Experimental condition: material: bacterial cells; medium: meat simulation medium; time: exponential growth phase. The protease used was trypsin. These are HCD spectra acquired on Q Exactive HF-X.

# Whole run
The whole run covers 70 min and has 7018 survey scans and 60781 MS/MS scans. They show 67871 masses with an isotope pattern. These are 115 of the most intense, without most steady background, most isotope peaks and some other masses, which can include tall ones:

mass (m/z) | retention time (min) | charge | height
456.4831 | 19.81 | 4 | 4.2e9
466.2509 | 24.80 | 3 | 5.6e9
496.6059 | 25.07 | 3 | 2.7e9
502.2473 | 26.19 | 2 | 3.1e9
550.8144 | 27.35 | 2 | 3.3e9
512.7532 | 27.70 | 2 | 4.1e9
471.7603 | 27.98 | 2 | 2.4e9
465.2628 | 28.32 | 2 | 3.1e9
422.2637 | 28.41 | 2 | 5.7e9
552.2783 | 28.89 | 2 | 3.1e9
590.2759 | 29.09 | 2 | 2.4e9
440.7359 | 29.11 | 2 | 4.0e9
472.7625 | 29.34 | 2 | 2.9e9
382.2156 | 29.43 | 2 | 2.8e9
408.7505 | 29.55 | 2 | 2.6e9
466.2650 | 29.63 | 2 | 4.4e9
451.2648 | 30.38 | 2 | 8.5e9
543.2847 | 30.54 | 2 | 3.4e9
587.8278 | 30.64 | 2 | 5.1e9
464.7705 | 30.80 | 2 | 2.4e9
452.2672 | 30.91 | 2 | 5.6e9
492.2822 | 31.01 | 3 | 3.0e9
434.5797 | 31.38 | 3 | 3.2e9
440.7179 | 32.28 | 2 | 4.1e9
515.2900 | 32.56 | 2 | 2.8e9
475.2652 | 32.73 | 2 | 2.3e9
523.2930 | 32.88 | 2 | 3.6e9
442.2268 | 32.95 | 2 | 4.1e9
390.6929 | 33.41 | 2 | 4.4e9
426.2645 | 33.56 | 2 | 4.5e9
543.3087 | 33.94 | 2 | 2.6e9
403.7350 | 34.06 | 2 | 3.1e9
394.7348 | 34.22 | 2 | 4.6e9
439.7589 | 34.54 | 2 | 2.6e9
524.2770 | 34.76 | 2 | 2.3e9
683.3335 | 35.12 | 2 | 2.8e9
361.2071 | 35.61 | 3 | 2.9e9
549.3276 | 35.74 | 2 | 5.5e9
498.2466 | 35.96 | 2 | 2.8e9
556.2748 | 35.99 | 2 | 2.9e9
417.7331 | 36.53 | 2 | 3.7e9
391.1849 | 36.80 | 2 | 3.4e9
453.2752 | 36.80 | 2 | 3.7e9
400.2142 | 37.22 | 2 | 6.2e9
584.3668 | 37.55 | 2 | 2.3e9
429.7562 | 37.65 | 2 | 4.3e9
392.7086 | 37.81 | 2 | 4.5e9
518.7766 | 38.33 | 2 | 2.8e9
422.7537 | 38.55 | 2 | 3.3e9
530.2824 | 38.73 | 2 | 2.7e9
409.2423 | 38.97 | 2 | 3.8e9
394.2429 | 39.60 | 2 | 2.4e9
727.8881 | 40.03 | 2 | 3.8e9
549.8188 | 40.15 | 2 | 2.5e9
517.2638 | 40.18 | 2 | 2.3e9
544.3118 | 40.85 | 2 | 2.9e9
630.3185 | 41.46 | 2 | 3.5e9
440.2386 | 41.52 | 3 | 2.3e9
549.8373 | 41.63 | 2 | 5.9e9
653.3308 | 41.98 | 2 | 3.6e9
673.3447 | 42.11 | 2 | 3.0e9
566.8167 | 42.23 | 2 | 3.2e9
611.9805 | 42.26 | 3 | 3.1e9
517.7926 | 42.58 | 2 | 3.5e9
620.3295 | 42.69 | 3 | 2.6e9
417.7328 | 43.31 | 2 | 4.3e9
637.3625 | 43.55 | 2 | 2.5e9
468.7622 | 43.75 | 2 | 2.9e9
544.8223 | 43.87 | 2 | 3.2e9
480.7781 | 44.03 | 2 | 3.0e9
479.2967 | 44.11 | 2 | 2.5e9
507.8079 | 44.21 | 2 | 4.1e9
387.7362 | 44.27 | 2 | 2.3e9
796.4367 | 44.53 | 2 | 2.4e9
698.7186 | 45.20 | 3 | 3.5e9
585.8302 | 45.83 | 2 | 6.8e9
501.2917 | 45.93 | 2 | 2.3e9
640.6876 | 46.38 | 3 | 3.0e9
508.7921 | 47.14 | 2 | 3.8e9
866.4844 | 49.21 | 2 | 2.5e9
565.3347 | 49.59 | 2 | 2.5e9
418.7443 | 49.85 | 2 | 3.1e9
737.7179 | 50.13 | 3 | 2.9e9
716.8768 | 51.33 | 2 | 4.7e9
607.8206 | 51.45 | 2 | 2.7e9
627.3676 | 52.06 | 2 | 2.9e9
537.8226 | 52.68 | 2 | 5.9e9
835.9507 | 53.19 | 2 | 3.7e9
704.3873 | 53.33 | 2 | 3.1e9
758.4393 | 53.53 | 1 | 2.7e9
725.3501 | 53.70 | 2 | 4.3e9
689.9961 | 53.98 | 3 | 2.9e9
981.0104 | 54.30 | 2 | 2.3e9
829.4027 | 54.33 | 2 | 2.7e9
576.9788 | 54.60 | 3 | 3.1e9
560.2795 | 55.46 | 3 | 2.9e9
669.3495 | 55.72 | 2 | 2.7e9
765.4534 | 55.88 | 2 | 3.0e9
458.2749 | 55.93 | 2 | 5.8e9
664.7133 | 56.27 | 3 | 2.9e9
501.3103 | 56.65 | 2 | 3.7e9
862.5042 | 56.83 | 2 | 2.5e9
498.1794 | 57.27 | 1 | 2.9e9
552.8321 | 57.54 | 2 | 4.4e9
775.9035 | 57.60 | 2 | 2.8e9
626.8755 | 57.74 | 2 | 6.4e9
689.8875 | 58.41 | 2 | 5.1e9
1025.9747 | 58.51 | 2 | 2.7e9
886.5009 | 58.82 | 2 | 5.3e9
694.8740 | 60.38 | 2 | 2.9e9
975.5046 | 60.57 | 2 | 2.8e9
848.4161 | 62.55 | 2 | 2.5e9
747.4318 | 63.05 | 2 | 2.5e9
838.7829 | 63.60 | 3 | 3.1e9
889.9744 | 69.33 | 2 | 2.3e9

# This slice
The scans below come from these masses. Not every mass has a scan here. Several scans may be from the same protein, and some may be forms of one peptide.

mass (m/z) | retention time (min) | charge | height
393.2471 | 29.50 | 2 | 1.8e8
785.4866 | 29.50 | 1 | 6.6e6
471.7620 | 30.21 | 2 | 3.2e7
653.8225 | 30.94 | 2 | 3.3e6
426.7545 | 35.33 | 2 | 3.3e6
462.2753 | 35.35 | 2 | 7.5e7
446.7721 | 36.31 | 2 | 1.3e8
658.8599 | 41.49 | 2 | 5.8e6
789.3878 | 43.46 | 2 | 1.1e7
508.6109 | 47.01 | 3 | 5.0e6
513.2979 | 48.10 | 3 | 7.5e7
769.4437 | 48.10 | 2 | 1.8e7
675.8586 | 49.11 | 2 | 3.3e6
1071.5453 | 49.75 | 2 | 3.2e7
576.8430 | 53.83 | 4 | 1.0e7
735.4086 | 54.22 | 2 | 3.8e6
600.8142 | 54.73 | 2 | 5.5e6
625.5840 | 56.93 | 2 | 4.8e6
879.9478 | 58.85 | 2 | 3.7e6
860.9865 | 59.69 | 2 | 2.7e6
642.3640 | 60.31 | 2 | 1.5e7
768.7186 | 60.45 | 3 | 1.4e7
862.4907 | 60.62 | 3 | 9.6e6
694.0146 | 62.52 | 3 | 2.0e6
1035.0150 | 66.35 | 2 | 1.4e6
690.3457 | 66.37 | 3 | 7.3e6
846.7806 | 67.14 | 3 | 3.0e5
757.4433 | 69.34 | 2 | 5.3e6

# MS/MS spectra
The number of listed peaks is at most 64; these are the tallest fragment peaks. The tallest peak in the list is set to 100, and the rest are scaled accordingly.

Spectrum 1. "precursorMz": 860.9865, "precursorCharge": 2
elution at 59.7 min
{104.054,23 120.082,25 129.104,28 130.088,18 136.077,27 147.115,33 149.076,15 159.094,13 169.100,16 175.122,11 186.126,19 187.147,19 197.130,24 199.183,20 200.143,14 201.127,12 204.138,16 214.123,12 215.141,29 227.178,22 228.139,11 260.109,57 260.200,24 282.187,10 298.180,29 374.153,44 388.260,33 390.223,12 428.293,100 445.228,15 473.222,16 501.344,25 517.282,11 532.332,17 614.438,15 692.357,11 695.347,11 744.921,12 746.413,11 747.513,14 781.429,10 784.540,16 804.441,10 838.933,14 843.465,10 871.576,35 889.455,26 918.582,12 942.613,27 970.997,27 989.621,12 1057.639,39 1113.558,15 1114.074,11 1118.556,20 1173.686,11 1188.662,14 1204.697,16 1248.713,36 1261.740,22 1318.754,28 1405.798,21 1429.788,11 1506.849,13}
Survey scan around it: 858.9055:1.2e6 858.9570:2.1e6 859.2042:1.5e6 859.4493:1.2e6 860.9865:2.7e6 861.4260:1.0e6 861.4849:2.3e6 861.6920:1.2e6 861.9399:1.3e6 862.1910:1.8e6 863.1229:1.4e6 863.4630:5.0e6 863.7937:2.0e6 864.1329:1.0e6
Proposed sequence: ITTSGGFDASGLIIGAIK [secure, 99%]
Source protein: DoxX family protein (KII88_07885, A0AB35G0H4)
Assignments: 1057.64: y11, 871.58: y9, 147.12: y1, 388.26: y4, 215.14: b2, 298.18: b3-18, 1318.75: y14, 129.10: y1-18, 942.61: y10, 501.34: y5, 120.08: Imm-F, 260.20: y2, 197.13: b2-18, 1261.74: y13, 1405.80: y15, 187.15: a2, 130.09: y1-17, 784.54: y8, 1204.70: y12, 614.44: y6, 1506.85: y16, 744.92: y16-18^2+, 804.44: y17^2+

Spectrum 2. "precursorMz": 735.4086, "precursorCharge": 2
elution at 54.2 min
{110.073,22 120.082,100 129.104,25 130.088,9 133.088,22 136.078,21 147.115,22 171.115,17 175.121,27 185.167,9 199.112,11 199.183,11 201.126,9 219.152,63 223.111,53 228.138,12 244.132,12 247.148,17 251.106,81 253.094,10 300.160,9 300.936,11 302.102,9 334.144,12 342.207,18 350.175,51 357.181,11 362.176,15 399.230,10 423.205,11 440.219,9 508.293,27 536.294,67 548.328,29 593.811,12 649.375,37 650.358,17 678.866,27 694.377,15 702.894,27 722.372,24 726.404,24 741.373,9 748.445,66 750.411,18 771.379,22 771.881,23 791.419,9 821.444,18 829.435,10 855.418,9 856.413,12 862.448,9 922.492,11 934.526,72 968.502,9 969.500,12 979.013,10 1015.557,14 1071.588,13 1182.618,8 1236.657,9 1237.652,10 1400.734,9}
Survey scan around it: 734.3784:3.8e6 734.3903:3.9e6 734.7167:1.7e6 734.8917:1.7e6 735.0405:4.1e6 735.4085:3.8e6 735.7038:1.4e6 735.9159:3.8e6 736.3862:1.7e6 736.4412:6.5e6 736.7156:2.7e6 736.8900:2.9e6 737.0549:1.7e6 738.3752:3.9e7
Proposed sequence: IGLDHWVTPYLR [secure, 99%]
Source protein: DoxX family protein (KII88_07885, A0AB35G0H4)
Assignments: 934.53: y7, 536.29: y8^2+, 748.45: y6, 649.38: y5, 548.33: y4, 175.12: y1, 678.87: y11^2+, 726.40: precursor-18^2+, 722.37: b6, 110.07: Imm-H, 136.08: Imm-Y, 821.44: b7, 171.12: b2, 650.36: y10^2+, 694.38: a6, 362.18: TPY internal, 1071.59: y8, 593.81: y9^2+, 922.49: b8, 423.21: GLDH internal, 399.23: b4, 1182.62: b10

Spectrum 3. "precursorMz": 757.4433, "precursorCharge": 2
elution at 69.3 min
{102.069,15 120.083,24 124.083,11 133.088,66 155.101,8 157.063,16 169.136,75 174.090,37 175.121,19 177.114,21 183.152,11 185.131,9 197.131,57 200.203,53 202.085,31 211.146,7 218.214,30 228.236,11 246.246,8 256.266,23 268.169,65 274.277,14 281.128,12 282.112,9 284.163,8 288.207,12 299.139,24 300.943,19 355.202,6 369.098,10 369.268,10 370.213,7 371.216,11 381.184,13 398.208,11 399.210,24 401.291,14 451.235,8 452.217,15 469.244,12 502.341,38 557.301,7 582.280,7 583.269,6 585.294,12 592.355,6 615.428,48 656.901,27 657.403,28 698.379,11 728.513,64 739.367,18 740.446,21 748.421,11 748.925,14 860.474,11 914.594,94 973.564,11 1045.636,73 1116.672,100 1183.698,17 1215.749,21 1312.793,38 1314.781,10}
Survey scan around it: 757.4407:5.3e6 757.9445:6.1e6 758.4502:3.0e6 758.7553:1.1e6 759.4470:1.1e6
Proposed sequence: NSPVAMWILTILR [secure, 99%]
Source protein: DoxX family protein (KII88_07885, A0AB35G0H4)
Assignments: 1116.67: y9, 914.59: y7, 169.14: PV-28 internal, 1045.64: y8, 268.17: PVA internal, 728.51: y6, 197.13: PV internal, 615.43: y5, 1312.79: y11, 502.34: y4, 174.09: a2, 202.09: b2, 657.40: y11^2+ isotope, 656.90: y11^2+, 299.14: b3, 399.21: PVAM internal, 1215.75: y10, 175.12: y1, 452.22: b5-17, 748.93: precursor-17^2+, 401.29: y3, 381.18: b4-17, 288.21: y2, 585.29: PVAMW internal, 469.24: b5, 281.13: b3-18, 398.21: b4, 698.38: PVAMWI internal, 282.11: b3-17, 451.24: b5-18, 284.16: SPV internal, 582.28: b6-18, 370.21: a4, 355.20: SPVA internal, 583.27: b6-17

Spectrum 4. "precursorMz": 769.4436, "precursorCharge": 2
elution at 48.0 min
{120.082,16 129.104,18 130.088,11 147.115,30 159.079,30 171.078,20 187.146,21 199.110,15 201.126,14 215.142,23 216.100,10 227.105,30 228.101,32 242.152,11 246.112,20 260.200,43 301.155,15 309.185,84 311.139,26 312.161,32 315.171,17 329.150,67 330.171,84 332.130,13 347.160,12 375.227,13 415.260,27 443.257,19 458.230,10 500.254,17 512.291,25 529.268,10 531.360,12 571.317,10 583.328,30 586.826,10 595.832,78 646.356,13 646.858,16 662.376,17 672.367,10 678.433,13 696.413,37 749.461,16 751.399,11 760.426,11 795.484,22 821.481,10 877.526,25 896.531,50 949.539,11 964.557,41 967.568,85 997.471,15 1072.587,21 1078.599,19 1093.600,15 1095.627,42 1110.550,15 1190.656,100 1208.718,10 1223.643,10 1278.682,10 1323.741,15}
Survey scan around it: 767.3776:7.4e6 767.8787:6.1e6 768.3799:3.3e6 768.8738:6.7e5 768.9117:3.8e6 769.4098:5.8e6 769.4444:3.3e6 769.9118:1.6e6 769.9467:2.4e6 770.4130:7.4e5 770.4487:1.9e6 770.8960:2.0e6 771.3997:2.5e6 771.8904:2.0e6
Proposed sequence: LTDLQATVLAHDIK [secure, 99%]
Source protein: Ribonuclease Y (rny, A0AB35FX95)
Assignments: 967.57: y9, 330.17: b3, 896.53: y8, 260.20: y2, 1095.63: y10, 696.41: y6, 312.16: b3-18, 147.12: y1, 583.33: y5, 415.26: a4, 512.29: y4, 215.14: b2, 795.48: y7, 187.15: a2, 1078.60: y10-17, 443.26: b4, 129.10: y1-18, 662.38: y12^2+, 1323.74: y12, 301.16: QAT internal, 201.13: TV internal, 375.23: y3, 130.09: y1-17, 242.15: LQ internal, 1278.68: b12, 571.32: b5, 1208.72: y11, 458.23: TDLQ internal
Probable co-eluting peptide: TGSTPESGAAFTGIIK/2 at m/z 768.91, with 159.08: b2, 246.11: b3, 347.16: b4, 531.36: y5, 749.46: y7, 877.53: y9, 964.56: y10, 1093.60: y11, 1190.66: y12

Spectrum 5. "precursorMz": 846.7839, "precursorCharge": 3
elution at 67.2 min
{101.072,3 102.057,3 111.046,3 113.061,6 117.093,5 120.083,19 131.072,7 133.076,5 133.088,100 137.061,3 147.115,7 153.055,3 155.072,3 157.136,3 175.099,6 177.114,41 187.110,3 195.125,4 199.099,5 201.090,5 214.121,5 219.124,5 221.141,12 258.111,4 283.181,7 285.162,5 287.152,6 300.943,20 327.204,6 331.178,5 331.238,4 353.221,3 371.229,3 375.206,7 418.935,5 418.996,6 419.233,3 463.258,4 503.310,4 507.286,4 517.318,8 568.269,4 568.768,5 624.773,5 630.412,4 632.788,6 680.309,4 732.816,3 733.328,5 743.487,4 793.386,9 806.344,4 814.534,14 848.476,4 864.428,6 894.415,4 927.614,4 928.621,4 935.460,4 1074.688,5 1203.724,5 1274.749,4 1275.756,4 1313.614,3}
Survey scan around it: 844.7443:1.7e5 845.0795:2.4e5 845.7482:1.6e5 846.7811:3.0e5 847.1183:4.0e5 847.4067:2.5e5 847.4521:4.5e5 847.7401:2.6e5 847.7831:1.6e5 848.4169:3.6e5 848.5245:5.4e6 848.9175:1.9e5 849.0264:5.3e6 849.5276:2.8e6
Proposed sequence: SDLPHTQNNQEAEFLALIWALK [probable, 90%]
Source protein: Ribonuclease HI family protein (KII88_00980, A0AB35FWU7)
Assignments: 120.08: Imm-F, 814.53: y7, 517.32: y4, 147.12: y1, 632.79: b11^2+, 1203.72: y10, 1074.69: y9, 568.77: b10^2+ isotope, 743.49: y6, 928.62: y8 isotope, 927.61: y8, 806.34: b14^2+, 1275.76: y11 isotope, 1274.75: y11, 331.24: y3, 630.41: y5, 568.27: b10^2+, 732.82: b13^2+, 102.06: Imm-E, 101.07: Imm-Q

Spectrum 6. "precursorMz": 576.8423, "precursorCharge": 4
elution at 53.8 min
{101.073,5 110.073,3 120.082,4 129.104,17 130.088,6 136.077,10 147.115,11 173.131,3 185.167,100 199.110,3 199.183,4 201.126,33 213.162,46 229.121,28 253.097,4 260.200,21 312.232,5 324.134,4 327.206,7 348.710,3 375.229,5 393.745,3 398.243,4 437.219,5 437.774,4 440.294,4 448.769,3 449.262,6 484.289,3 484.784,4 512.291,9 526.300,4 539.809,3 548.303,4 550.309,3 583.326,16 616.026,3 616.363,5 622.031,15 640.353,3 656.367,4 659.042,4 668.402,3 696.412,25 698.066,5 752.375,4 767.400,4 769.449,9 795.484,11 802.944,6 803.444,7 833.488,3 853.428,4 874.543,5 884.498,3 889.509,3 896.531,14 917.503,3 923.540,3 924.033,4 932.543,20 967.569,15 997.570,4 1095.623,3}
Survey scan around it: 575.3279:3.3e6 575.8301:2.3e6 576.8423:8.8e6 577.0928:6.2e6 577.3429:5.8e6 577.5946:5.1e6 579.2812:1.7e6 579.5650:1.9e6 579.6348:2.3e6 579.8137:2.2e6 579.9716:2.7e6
Relative to scan 4, this peptide measures about 766.47 Da heavier. Shared peaks include that scan's y3, y4, y5, y6, y7, y8, y9 and y10.
Proposed sequence: VIVEPTKLTDLQATVLAHDIK [secure, 99%]
Source protein: Ribonuclease Y (rny, A0AB35FX95)
Assignments: 185.17: a2, 213.16: b2, 201.13: TV internal, 229.12: VE internal, 696.41: y6, 260.20: y2, 932.54: y17^2+, 129.10: y1-18, 583.33: y5, 967.57: y9, 622.03: y17^3+, 896.53: y8, 795.48: y7, 147.12: y1, 769.45: y14^2+, 512.29: y4, 327.21: PTK internal, 130.09: y1-17, 101.07: Imm-Q, 312.23: b3, 437.22: LAHD internal, 375.23: y3, 698.07: y19^3+, 656.37: PTKLTD internal, 924.03: y17-17^2+, 324.13: AHD internal, 398.24: y7^2+, 440.29: PTKL internal, 253.10: HD internal, 348.71: y6^2+, 199.11: PT internal, 833.49: y15^2+, 923.54: y17-18^2+, 484.29: y9^2+, 1095.62: y10, 173.13: TV-28 internal, 110.07: Imm-H, 448.77: y8^2+

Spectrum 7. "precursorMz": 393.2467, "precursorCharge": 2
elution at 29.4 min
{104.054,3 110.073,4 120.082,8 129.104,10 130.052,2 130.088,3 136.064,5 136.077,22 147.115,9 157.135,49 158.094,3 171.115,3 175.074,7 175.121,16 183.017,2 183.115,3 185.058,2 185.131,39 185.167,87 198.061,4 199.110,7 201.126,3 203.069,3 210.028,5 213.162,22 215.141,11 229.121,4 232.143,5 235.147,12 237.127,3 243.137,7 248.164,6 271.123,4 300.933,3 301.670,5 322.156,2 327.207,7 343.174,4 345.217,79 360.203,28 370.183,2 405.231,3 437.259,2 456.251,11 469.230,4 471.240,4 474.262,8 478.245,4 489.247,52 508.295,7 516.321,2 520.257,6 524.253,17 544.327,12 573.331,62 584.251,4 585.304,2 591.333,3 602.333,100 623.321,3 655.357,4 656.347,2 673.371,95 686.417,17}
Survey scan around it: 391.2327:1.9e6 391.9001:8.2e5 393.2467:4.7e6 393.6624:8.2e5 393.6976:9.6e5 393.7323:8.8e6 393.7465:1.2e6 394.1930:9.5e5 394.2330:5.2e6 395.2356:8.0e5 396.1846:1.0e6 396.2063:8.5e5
Proposed sequence: VIVEPTK [secure, 99%]
Source protein: Ribonuclease Y (rny, A0AB35FX95)
Assignments: 185.17: a2, 345.22: y3, 573.33: y5, 213.16: b2, 686.42: y6, 456.25: y4-18, 129.10: y1-18, 147.12: y1, 474.26: y4, 327.21: y3-18, 248.16: y2, 229.12: y4-17^2+, 130.09: y1-17

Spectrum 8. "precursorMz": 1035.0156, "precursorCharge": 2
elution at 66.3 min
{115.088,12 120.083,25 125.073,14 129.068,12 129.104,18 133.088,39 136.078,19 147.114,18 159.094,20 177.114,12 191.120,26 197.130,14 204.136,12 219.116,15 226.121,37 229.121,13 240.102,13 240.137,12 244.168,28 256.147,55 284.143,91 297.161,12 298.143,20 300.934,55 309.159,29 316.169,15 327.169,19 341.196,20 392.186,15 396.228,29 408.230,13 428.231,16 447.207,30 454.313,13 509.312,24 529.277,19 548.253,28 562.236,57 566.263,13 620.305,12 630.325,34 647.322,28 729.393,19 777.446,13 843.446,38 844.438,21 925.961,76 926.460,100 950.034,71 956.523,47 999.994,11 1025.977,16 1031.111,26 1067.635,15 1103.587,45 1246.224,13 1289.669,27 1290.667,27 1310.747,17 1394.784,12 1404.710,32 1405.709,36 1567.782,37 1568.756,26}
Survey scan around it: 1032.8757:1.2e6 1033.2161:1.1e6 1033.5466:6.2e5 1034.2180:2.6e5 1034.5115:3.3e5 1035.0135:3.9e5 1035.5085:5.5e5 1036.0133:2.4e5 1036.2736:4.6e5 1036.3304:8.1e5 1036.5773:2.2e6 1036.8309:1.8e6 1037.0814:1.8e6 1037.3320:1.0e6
Proposed sequence: AFPWYDWFLNVTTSHGK [secure, 99%]
Source protein: DoxX family protein (KII88_07885, A0AB35G0H4)
Assignments: 926.46: y15^2+ isotope, 925.96: y15^2+, 562.24: PWYD internal, 956.52: y9, 1103.59: y10, 843.45: y8, 1567.78: y13, 1405.71: y12 isotope, 630.33: y6, 1404.71: y12, 447.21: PWY internal, 1289.67: y11, 1290.67: y11 isotope, 191.12: a2, 120.08: Imm-F, 341.20: y3, 159.09: Imm-W, 529.28: y5, 729.39: y7, 136.08: Imm-Y, 129.10: y1-18, 147.11: y1, 428.23: y4, 1025.98: precursor-18^2+, 219.12: b2, 316.17: b3, 204.14: y2

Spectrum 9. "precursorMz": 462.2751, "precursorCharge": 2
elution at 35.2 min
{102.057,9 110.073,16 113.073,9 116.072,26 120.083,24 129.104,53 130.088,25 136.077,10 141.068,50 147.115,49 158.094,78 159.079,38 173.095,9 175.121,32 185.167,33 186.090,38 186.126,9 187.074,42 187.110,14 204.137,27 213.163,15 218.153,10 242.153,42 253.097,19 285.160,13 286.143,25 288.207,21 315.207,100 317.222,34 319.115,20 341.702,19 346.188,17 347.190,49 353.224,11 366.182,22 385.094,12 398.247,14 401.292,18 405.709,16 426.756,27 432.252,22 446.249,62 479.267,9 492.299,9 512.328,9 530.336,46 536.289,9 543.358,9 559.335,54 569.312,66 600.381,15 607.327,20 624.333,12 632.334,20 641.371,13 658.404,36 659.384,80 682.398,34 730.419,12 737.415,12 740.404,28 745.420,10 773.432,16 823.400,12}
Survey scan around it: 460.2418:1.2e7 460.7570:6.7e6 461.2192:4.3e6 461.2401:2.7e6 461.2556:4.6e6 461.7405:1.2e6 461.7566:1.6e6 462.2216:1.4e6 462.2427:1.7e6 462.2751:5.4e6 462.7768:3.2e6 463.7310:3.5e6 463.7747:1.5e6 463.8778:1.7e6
Proposed sequence: AGLIHDIGK [probable, 95%] or AGLLHDIGK [outside chance, 5%]
Source protein: Ribonuclease Y (rny, A0AB35FX95)
Assignments (top candidate): 569.31: y5, 129.10: y1-18, 147.12: y1, 242.15: b3, 317.22: y3, 682.40: y6, 426.76: y8^2+, 204.14: y2, 130.09: y1-17, 286.14: DIG internal, 366.18: IHD internal, 432.25: y4, 607.33: b6, 341.70: y6^2+, 110.07: Imm-H, 398.25: y7^2+, 187.11: y2-17, 285.16: y5^2+, 186.13: y2-18, 479.27: LIHD internal, 492.30: b5

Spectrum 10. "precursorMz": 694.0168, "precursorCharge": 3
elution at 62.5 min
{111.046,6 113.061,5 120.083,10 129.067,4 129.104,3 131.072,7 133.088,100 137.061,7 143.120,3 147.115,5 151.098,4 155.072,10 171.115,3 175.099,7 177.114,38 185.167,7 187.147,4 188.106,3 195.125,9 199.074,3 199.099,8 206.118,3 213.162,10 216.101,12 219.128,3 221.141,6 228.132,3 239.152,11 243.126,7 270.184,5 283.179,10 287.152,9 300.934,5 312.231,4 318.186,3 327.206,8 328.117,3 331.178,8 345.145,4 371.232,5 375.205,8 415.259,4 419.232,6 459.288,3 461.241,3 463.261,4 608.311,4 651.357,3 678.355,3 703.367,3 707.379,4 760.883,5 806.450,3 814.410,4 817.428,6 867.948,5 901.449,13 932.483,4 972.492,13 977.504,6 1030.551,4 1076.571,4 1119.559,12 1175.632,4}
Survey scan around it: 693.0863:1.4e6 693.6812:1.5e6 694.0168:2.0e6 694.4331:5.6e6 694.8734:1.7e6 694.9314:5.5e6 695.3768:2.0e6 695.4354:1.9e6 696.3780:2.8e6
Proposed sequence: TNETLDDFLSHVVFANEK isolated at M+1 [secure, 99%]
Source protein: FGGY-family carbohydrate kinase (KIJ07_01790, A0ABS7V2D7)
Assignments: 216.10: b2, 120.08: Imm-F, 817.43: y14^2+, 760.88: y13^2+, 867.95: y15^2+, 147.12: y1, 608.31: y5, 345.15: b3, 707.38: y6, 1030.55: y9, 129.10: y1-18, 328.12: b3-17, 806.45: y7, 188.11: a2, 199.07: b2-17, 703.37: y12^2+, 461.24: y4

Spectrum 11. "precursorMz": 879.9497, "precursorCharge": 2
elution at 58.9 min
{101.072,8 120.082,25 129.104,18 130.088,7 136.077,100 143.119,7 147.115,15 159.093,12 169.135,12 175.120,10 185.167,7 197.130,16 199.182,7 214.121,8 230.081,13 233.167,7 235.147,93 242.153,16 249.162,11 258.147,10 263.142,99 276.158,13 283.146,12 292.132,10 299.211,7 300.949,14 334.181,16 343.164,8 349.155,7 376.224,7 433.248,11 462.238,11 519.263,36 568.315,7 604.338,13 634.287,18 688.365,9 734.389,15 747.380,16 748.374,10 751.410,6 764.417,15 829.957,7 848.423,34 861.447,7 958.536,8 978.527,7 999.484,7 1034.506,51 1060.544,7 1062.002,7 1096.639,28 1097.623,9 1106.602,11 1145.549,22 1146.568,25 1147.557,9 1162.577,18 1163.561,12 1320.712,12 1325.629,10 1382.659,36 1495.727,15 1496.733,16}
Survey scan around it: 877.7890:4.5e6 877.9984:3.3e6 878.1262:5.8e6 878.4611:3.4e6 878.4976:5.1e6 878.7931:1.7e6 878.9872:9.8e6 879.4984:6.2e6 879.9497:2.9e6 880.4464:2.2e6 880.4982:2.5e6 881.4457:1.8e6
Proposed sequence: VYLGYQWTLDGWEK isolated at M+1 [probable, 90%]
Source protein: DoxX family protein (KII88_07885, A0AB35G0H4)
Assignments: 136.08: Imm-Y, 263.14: b2, 235.15: a2, 1034.51: y8, 519.26: y4, 1382.66: y11, 848.42: y7, 1145.55: y9-17, 1162.58: y9, 129.10: y1-18, 634.29: y5, 334.18: YLG internal, 747.38: y6, 1496.73: y12 isotope, 147.12: y1, 1495.73: y12, 276.16: y2, 159.09: Imm-W, 462.24: y3, 433.25: b4, 1325.63: y10, 258.15: y2-18, 748.37: y12^2+, 292.13: YQ internal, 101.07: Imm-Q, 376.22: b3, 349.16: GYQ internal, 130.09: y1-17

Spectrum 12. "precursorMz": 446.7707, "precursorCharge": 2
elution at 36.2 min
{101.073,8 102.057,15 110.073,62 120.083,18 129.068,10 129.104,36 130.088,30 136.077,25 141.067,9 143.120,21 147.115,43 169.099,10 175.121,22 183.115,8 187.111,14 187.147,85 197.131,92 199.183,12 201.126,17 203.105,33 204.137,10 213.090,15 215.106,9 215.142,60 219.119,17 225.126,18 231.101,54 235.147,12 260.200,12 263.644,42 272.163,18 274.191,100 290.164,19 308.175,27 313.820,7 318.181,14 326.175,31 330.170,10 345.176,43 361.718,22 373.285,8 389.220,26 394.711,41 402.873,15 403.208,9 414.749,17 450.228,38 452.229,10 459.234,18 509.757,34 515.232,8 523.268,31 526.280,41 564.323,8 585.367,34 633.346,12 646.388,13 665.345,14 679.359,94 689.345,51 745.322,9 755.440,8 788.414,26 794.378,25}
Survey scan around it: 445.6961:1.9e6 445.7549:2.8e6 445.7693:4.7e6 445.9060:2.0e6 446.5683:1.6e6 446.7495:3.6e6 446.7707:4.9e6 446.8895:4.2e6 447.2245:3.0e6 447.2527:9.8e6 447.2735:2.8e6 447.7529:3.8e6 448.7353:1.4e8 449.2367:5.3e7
Proposed sequence: GLHPDLIK [secure, 99%]
Source protein: Ribonuclease Y (rny, A0AB35FX95)
Assignments: 110.07: Imm-H, 147.12: y1, 129.10: y1-18, 585.37: y5, 130.09: y1-17, 308.18: b3, 361.72: y6^2+, 143.12: a2, 290.16: b3-18, 633.35: b6, 260.20: y2, 373.29: y3

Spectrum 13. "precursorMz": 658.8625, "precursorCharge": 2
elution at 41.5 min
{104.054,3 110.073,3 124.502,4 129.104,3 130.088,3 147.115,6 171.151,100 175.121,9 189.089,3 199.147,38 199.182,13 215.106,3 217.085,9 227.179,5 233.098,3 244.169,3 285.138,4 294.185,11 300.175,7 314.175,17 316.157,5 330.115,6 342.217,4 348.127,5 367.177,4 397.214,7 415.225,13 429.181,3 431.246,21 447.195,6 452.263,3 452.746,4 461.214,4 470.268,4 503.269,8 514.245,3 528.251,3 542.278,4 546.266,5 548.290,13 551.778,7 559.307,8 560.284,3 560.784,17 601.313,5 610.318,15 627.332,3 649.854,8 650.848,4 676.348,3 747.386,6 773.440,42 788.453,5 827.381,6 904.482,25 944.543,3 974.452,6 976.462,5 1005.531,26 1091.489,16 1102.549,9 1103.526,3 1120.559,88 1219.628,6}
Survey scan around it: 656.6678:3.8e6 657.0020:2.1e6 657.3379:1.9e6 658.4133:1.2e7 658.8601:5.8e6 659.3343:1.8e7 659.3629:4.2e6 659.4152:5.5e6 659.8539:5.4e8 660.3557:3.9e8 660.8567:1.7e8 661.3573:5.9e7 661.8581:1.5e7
Proposed sequence: EAATGVHYLLSR [uncertain, 55%]
Source protein: asparaginase (KII88_07845, A0AB35G0S2), if the peptide is right
Assignments: 175.12: y1, 649.85: precursor-18^2+, 788.45: y6, 944.54: y8, 110.07: Imm-H

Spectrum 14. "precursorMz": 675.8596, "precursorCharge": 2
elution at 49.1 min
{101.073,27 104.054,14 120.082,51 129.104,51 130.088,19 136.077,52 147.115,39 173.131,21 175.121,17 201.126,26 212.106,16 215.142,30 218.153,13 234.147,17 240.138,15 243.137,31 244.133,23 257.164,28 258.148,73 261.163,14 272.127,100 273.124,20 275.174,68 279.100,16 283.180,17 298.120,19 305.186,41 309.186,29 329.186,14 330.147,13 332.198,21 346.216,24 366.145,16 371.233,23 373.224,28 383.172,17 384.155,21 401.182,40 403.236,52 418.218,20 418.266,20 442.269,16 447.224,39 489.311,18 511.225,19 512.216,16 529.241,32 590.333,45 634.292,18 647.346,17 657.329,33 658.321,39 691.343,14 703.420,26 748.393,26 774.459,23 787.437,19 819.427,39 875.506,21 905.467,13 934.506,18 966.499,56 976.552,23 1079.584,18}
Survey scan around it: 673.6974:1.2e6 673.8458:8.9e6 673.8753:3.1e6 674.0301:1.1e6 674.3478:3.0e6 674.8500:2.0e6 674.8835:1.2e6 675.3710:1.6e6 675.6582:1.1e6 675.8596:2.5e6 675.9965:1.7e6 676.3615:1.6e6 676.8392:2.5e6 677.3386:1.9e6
Proposed sequence: DGVIFATSIN(+0.98)GQK [secure, 99%]
Source protein: asparaginase (KII88_07845, A0AB35G0S2)
Assignments: 272.13: b3, 258.15: y2-17, 275.17: y2, 966.50: y9, 129.10: y1-18, 120.08: Imm-F, 147.12: y1, 819.43: y8, 447.22: y4, 257.16: y2-18, 101.07: Imm-Q, 748.39: y7, 244.13: a3, 332.20: y3, 130.09: y1-17, 1079.58: y10, 647.35: y6

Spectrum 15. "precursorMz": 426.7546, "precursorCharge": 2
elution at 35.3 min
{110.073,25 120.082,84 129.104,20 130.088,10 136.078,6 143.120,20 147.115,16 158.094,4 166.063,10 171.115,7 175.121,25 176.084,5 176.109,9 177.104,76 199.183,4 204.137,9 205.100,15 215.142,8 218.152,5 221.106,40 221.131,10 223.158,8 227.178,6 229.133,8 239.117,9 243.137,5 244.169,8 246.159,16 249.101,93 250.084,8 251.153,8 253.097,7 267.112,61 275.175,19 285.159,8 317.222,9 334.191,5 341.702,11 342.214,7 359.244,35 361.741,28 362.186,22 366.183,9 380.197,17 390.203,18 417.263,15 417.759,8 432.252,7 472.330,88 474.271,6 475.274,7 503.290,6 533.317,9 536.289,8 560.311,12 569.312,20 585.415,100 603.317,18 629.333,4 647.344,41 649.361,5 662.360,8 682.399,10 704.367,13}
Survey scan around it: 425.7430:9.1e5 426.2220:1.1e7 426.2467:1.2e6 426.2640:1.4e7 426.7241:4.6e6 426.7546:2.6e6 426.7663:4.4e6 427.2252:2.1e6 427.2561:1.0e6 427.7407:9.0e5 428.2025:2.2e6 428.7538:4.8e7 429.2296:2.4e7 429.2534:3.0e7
Against scan 9, the neutral mass is about 71.04 Da lighter. The two peak together, so the shorter may have broken off the longer in the ion source. The peaks in common include scan 9's y1, y2, y3, y4, y5, y5^2+, y6 and y6^2+. Moved by the same mass: that scan's b3 to 171.12 (b2 here), b6 to 536.29 (b5 here).
Proposed sequence: GLIHDIGK [probable, 90%]
Source protein: Ribonuclease Y (rny, A0AB35FX95)
Assignments: 110.07: Imm-H, 143.12: a2, 129.10: y1-18, 569.31: y5, 147.12: y1, 341.70: y6^2+, 682.40: y6, 130.09: y1-17, 317.22: y3, 204.14: y2, 285.16: y5^2+, 536.29: b5, 432.25: y4, 171.12: b2

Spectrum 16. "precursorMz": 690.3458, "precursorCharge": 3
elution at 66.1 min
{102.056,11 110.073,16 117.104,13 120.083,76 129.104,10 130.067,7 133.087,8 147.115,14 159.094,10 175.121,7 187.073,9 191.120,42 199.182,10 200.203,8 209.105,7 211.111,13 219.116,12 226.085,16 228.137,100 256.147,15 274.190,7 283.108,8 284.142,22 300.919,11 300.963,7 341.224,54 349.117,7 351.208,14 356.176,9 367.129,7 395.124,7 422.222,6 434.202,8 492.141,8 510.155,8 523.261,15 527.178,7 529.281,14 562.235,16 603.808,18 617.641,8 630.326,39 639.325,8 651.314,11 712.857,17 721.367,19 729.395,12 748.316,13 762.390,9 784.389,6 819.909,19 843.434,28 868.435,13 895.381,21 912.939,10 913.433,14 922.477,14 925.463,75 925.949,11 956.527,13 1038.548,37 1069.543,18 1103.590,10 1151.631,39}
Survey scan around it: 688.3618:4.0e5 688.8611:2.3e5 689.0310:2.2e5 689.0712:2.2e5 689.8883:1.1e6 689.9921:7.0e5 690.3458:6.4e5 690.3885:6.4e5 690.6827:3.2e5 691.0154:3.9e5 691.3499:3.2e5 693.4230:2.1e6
The same neutral mass as scan 8, at another charge and at about the same time. Recurring here: that scan's y1, y5, y6, y7, y8, y9, y10 and y15^2+.
Proposed sequence: AFPWYDWFLNVTTSHGK [secure, 99%]
Source protein: DoxX family protein (KII88_07885, A0AB35G0H4)
Assignments: 120.08: Imm-F, 191.12: a2, 630.33: y6, 843.43: y8, 895.38: PWYDWF internal, 110.07: Imm-H, 562.24: PWYD internal, 147.12: y1, 529.28: y5, 956.53: y9, 868.44: y14-18^2+, 748.32: PWYDW internal, 219.12: b2, 729.40: y7, 925.95: y15^2+, 1103.59: y10, 129.10: y1-18, 159.09: Imm-W, 617.64: y15^3+, 422.22: y8^2+, 784.39: y13^2+
Probable co-eluting peptide: ENGEDVFAHFSAIQGDGFK/3 at m/z 689.99, with 351.21: y3, 651.31: y6, 922.48: y9, 1069.54: y10

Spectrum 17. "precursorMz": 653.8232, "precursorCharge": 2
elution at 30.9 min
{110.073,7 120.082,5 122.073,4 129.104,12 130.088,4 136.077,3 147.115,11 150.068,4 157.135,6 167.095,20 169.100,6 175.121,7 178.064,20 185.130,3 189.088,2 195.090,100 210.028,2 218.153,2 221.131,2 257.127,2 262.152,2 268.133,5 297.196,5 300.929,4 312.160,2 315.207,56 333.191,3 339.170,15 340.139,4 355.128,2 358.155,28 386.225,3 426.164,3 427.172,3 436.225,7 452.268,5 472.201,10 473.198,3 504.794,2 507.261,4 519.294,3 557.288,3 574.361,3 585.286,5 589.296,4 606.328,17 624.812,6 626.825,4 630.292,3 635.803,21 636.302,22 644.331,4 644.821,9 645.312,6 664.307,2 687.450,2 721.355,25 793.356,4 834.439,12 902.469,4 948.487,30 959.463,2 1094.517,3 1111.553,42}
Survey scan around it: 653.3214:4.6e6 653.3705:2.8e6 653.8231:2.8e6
Proposed sequence: no peptide assigned

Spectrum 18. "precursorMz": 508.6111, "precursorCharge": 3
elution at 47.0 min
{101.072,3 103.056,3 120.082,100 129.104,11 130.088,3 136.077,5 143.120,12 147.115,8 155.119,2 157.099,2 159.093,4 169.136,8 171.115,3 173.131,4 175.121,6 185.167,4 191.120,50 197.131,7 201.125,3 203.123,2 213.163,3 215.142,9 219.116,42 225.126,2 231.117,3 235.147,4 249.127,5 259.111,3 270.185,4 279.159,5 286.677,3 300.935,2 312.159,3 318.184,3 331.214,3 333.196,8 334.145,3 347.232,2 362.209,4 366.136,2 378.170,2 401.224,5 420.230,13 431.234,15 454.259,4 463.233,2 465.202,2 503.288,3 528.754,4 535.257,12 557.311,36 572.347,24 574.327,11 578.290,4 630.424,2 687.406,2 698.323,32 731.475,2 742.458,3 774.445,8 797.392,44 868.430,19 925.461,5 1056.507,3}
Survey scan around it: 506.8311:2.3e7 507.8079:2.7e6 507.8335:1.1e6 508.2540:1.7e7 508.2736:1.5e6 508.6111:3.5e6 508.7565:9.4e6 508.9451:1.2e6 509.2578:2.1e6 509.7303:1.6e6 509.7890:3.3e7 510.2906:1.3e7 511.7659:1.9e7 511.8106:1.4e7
Proposed sequence: GVLVVMNDEIHAAR [probable, 90%]
Source protein: asparaginase (KII88_07845, A0AB35G0S2)
Assignments: 129.10: a2, 175.12: y1, 925.46: y8, 270.19: b3, 528.75: y9^2+, 454.26: y4, 578.29: y10^2+, 1056.51: y9, 463.23: y8^2+, 157.10: b2
Probable co-eluting peptide: FAVYDSWK/2 at m/z 508.25, with 147.12: y1, 219.12: b2, 318.18: b3, 333.20: y2, 420.23: y3, 535.26: y4, 698.32: y5, 797.39: y6, 868.43: y7

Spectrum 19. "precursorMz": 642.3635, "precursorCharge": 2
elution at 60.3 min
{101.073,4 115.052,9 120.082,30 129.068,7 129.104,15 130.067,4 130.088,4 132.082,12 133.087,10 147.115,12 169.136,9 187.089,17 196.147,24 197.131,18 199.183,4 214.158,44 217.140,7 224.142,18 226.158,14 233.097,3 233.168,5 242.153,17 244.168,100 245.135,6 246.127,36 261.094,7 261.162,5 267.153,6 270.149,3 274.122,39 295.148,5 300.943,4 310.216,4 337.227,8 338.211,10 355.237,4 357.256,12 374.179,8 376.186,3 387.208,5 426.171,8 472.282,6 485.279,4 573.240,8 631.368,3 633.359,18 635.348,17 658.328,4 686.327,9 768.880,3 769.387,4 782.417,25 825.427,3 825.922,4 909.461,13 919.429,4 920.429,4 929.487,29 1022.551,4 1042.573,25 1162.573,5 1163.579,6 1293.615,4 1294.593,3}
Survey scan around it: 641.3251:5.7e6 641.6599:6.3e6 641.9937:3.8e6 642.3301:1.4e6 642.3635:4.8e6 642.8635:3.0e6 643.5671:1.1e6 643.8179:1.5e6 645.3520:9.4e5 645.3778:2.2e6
Proposed sequence: QIIFFYDLPK [secure, 99%]
Source protein: asparaginase (KII88_07845, A0AB35G0S2)
Assignments: 244.17: y2, 214.16: a2, 120.08: Imm-F, 929.49: y7, 1042.57: y8, 782.42: y6, 224.14: b2-18, 633.36: precursor-18^2+, 242.15: b2, 635.35: y5, 129.10: y1-18, 226.16: y2-18, 909.46: b7-18, 147.12: y1, 357.26: y3, 338.21: b3-17, 573.24: FFYD internal, 337.23: b3-18, 426.17: FYD internal, 267.15: FF-28 internal, 472.28: y4, 261.16: IF internal, 295.15: FF internal, 233.17: IF-28 internal, 355.24: b3, 1022.55: b8-18, 130.09: y1-17, 485.28: b4-17, 101.07: a1, 631.37: b5-18

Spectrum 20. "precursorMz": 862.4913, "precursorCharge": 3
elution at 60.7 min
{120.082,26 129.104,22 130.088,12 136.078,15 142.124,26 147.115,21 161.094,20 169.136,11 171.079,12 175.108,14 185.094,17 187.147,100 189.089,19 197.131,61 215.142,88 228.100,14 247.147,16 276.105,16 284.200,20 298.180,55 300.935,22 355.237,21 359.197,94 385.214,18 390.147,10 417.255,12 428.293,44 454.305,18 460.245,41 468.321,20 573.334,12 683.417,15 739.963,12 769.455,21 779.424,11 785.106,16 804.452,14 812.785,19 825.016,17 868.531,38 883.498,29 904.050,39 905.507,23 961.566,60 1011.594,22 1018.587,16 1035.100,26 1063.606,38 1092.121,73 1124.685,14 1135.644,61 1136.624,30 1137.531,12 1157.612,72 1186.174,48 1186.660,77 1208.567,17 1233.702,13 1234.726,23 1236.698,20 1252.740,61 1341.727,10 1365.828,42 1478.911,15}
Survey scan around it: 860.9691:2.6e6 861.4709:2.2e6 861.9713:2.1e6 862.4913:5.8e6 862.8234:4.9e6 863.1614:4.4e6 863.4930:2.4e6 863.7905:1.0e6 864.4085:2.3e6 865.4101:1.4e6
Against scan 1, this peptide measures about 864.49 Da heavier. Shared peaks include scan 1's b2 and y1. Shifted by that mass, divided by the ion's charge: scan 1's y2 to 1124.69 (y10 here), y4 to 1252.74 (y12 here), y5 to 1365.83 (y13 here), y6 to 1478.91 (y14 here), y17^2+ to 1236.70 (y25^2+ here).
Proposed sequence: ITTSGGFDASGLIIGAIKNPVLTPDK [secure, 99%]
Source protein: DoxX family protein (KII88_07885, A0AB35G0H4)
Assignments: 187.15: a2, 359.20: y3, 215.14: b2, 1092.12: y22^2+, 1135.64: y23^2+, 1252.74: y12, 197.13: b2-18, 961.57: y19^2+, 298.18: b3-18, 1186.17: y24^2+, 1365.83: y13, 460.25: b5, 904.05: y18^2+, 1063.61: b22^2+, 868.53: y17^2+, 883.50: y8, 120.08: Imm-F, 1035.10: y20^2+, 1234.73: y12-18, 1011.59: y9, 129.10: y1-18, 769.46: y7, 355.24: IIGA internal, 147.12: y1, 284.20: GLI internal, 161.09: TS-28 internal, 1236.70: y25^2+, 189.09: TS internal, 385.21: b4-18, 825.02: y16^2+, 683.42: y13^2+, 1478.91: y14, 1124.69: y10, 171.08: TS-18 internal, 573.33: y5, 130.09: y1-17, 739.96: y14^2+

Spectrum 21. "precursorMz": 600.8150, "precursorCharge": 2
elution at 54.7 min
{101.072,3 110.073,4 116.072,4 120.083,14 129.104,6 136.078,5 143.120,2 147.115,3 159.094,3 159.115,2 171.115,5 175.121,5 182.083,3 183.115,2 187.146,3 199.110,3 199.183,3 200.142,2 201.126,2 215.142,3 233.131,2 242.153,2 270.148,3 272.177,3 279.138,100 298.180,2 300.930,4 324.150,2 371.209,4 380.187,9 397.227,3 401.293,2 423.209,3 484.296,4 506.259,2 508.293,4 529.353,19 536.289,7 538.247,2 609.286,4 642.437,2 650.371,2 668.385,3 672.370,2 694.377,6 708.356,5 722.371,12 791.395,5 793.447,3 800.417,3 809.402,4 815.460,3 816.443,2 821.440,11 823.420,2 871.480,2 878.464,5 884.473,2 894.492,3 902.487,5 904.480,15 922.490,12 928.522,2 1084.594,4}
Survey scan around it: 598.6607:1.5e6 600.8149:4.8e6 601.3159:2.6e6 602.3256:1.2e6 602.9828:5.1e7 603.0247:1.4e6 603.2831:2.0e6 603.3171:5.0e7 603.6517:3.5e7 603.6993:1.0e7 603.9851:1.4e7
Relative to scan 2, this peptide measures about 269.19 Da lighter. The peaks in common include scan 2's b2, b6, b7 and b8. Shifted by that mass: scan 2's y4 to 279.14 (y2 here), y5 to 380.19 (y3 here).
Proposed sequence: IGLDHWVTPY [secure, 99%]
Source protein: DoxX family protein (KII88_07885, A0AB35G0H4)
Assignments: 279.14: y2, 904.48: b8-18, 922.49: b8, 722.37: b6, 821.44: b7, 380.19: y3, 536.29: b5, 694.38: a6, 136.08: Imm-Y, 171.12: b2, 508.29: a5, 110.07: Imm-H, 199.11: TP internal, 793.45: a7, 894.49: a8, 159.09: Imm-W, 182.08: y1, 143.12: a2, 324.15: HW internal, 201.13: VT internal, 298.18: VTP internal, 183.12: VT-18 internal, 538.25: DHWV internal

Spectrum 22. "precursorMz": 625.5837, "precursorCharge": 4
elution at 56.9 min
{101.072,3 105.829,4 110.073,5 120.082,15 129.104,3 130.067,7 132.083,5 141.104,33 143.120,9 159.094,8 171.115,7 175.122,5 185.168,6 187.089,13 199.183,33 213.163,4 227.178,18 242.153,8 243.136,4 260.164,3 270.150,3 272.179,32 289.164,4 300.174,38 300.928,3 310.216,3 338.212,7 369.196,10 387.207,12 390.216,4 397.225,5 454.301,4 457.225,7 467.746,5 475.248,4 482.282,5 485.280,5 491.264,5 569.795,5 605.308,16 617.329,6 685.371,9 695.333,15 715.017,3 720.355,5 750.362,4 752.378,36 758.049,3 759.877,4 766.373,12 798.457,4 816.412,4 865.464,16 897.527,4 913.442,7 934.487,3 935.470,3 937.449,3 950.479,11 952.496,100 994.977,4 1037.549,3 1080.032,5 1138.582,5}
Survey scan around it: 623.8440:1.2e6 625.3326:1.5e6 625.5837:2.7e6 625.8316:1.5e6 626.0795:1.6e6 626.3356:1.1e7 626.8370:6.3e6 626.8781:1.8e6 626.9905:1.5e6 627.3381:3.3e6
Proposed sequence: LLIGLDNQLNNHDLHDYLHQL isolated at M+1 [probable, 90%]
Source protein: asparaginase (KII88_07845, A0AB35G0S2)
Assignments: 199.18: a2, 227.18: b2, 242.15: y2-18, 110.07: Imm-H, 397.23: y3, 720.36: y18^3+, 1080.03: y18^2+, 994.98: y16^2+, 243.14: y2-17, 816.41: y13^2+, 759.88: y12^2+, 758.05: y19^3+, 101.07: Imm-Q, 260.16: y2

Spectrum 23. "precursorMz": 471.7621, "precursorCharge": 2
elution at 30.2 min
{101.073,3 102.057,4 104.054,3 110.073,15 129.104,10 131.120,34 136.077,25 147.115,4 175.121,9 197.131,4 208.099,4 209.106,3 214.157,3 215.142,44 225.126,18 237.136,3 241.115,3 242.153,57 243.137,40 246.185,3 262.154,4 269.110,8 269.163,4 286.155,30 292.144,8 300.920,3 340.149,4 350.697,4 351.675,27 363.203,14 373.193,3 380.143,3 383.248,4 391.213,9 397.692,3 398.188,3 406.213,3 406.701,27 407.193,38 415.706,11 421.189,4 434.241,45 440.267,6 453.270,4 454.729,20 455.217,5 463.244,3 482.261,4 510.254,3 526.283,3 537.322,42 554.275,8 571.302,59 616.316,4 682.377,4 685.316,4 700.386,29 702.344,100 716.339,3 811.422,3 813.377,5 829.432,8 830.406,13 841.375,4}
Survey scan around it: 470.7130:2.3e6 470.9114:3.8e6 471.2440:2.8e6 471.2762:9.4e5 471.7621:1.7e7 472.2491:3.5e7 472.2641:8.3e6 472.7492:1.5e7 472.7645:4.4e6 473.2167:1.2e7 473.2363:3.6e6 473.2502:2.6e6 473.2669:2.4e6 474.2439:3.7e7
Proposed sequence: LEYPGHVK [secure, 99%]
Source protein: Ribonuclease Y (rny, A0AB35FX95)
Assignments: 215.14: a2, 537.32: y5, 243.14: b2, 700.39: y6, 406.70: y7-17^2+, 136.08: Imm-Y, 225.13: b2-18, 110.07: Imm-H, 129.10: y1-18, 391.21: PGHV internal, 292.14: PGH internal, 829.43: y7, 440.27: y4, 269.16: y5^2+, 383.25: y3, 102.06: Imm-E, 350.70: y6^2+, 147.12: y1, 246.19: y2, 811.42: y7-18, 463.24: precursor-17^2+, 406.21: y7-18^2+

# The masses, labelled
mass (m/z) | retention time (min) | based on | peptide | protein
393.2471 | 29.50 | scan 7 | VIVEPTK | rny
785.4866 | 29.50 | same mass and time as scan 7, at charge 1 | VIVEPTK | rny
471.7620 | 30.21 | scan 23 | LEYPGHVK | rny
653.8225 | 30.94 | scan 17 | unlabelled | -
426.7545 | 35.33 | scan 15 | GLIHDIGK | rny
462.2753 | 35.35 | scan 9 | AGLIHDIGK | rny
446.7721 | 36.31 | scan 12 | GLHPDLIK | rny
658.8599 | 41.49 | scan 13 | EAATGVHYLLSR (uncertain) | asparaginase (A0AB35G0S2), if the peptide is right
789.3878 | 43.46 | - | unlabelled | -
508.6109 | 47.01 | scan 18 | GVLVVMNDEIHAAR | asparaginase (A0AB35G0S2)
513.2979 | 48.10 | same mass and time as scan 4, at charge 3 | LTDLQATVLAHDIK | rny
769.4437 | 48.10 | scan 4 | LTDLQATVLAHDIK | rny
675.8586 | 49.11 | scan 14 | DGVIFATSIN(+0.98)GQK | asparaginase (A0AB35G0S2)
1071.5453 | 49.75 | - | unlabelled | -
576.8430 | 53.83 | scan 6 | VIVEPTKLTDLQATVLAHDIK | rny
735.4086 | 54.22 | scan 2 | IGLDHWVTPYLR | DoxX family protein (A0AB35G0H4)
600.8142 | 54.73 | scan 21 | IGLDHWVTPY | DoxX family protein (A0AB35G0H4)
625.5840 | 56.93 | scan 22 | LLIGLDNQLNNHDLHDYLHQL isolated at M+1 | asparaginase (A0AB35G0S2)
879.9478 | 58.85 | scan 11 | VYLGYQWTLDGWEK isolated at M+1 | DoxX family protein (A0AB35G0H4)
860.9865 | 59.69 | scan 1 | ITTSGGFDASGLIIGAIK | DoxX family protein (A0AB35G0H4)
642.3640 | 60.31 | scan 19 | QIIFFYDLPK | asparaginase (A0AB35G0S2)
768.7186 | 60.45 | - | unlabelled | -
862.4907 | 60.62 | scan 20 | ITTSGGFDASGLIIGAIKNPVLTPDK | DoxX family protein (A0AB35G0H4)
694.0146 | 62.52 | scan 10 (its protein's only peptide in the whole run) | TNETLDDFLSHVVFANEK isolated at M+1 | FGGY-family carbohydrate kinase (A0ABS7V2D7) (rests on one peptide)
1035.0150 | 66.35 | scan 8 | AFPWYDWFLNVTTSHGK | DoxX family protein (A0AB35G0H4)
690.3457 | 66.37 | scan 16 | AFPWYDWFLNVTTSHGK | DoxX family protein (A0AB35G0H4)
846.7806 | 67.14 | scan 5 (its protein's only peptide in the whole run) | SDLPHTQNNQEAEFLALIWALK | Ribonuclease HI family protein (A0AB35FWU7) (rests on one peptide)
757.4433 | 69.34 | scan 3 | NSPVAMWILTILR | DoxX family protein (A0AB35G0H4)

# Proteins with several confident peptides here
- Scans 1, 2, 3, 8, 11, 16, 20 and 21: 7 peptides of DoxX family protein (KII88_07885, A0AB35G0H4). These scans cover residues 7-59, 62-78 and 147-158 of its 170 residues.
- Scans 4, 6, 7, 9, 12, 15 and 23: 7 peptides of Ribonuclease Y (rny, A0AB35FX95). These scans cover residues 312-319, 362-370, 470-490 and 497-504 of its 518 residues.
- Scans 14, 18, 19 and 22: 4 peptides of asparaginase (KII88_07845, A0AB35G0S2). These scans cover residues 140-153, 181-190, 283-295 and 300-320 of its 320 residues. Scan 13 may belong here too.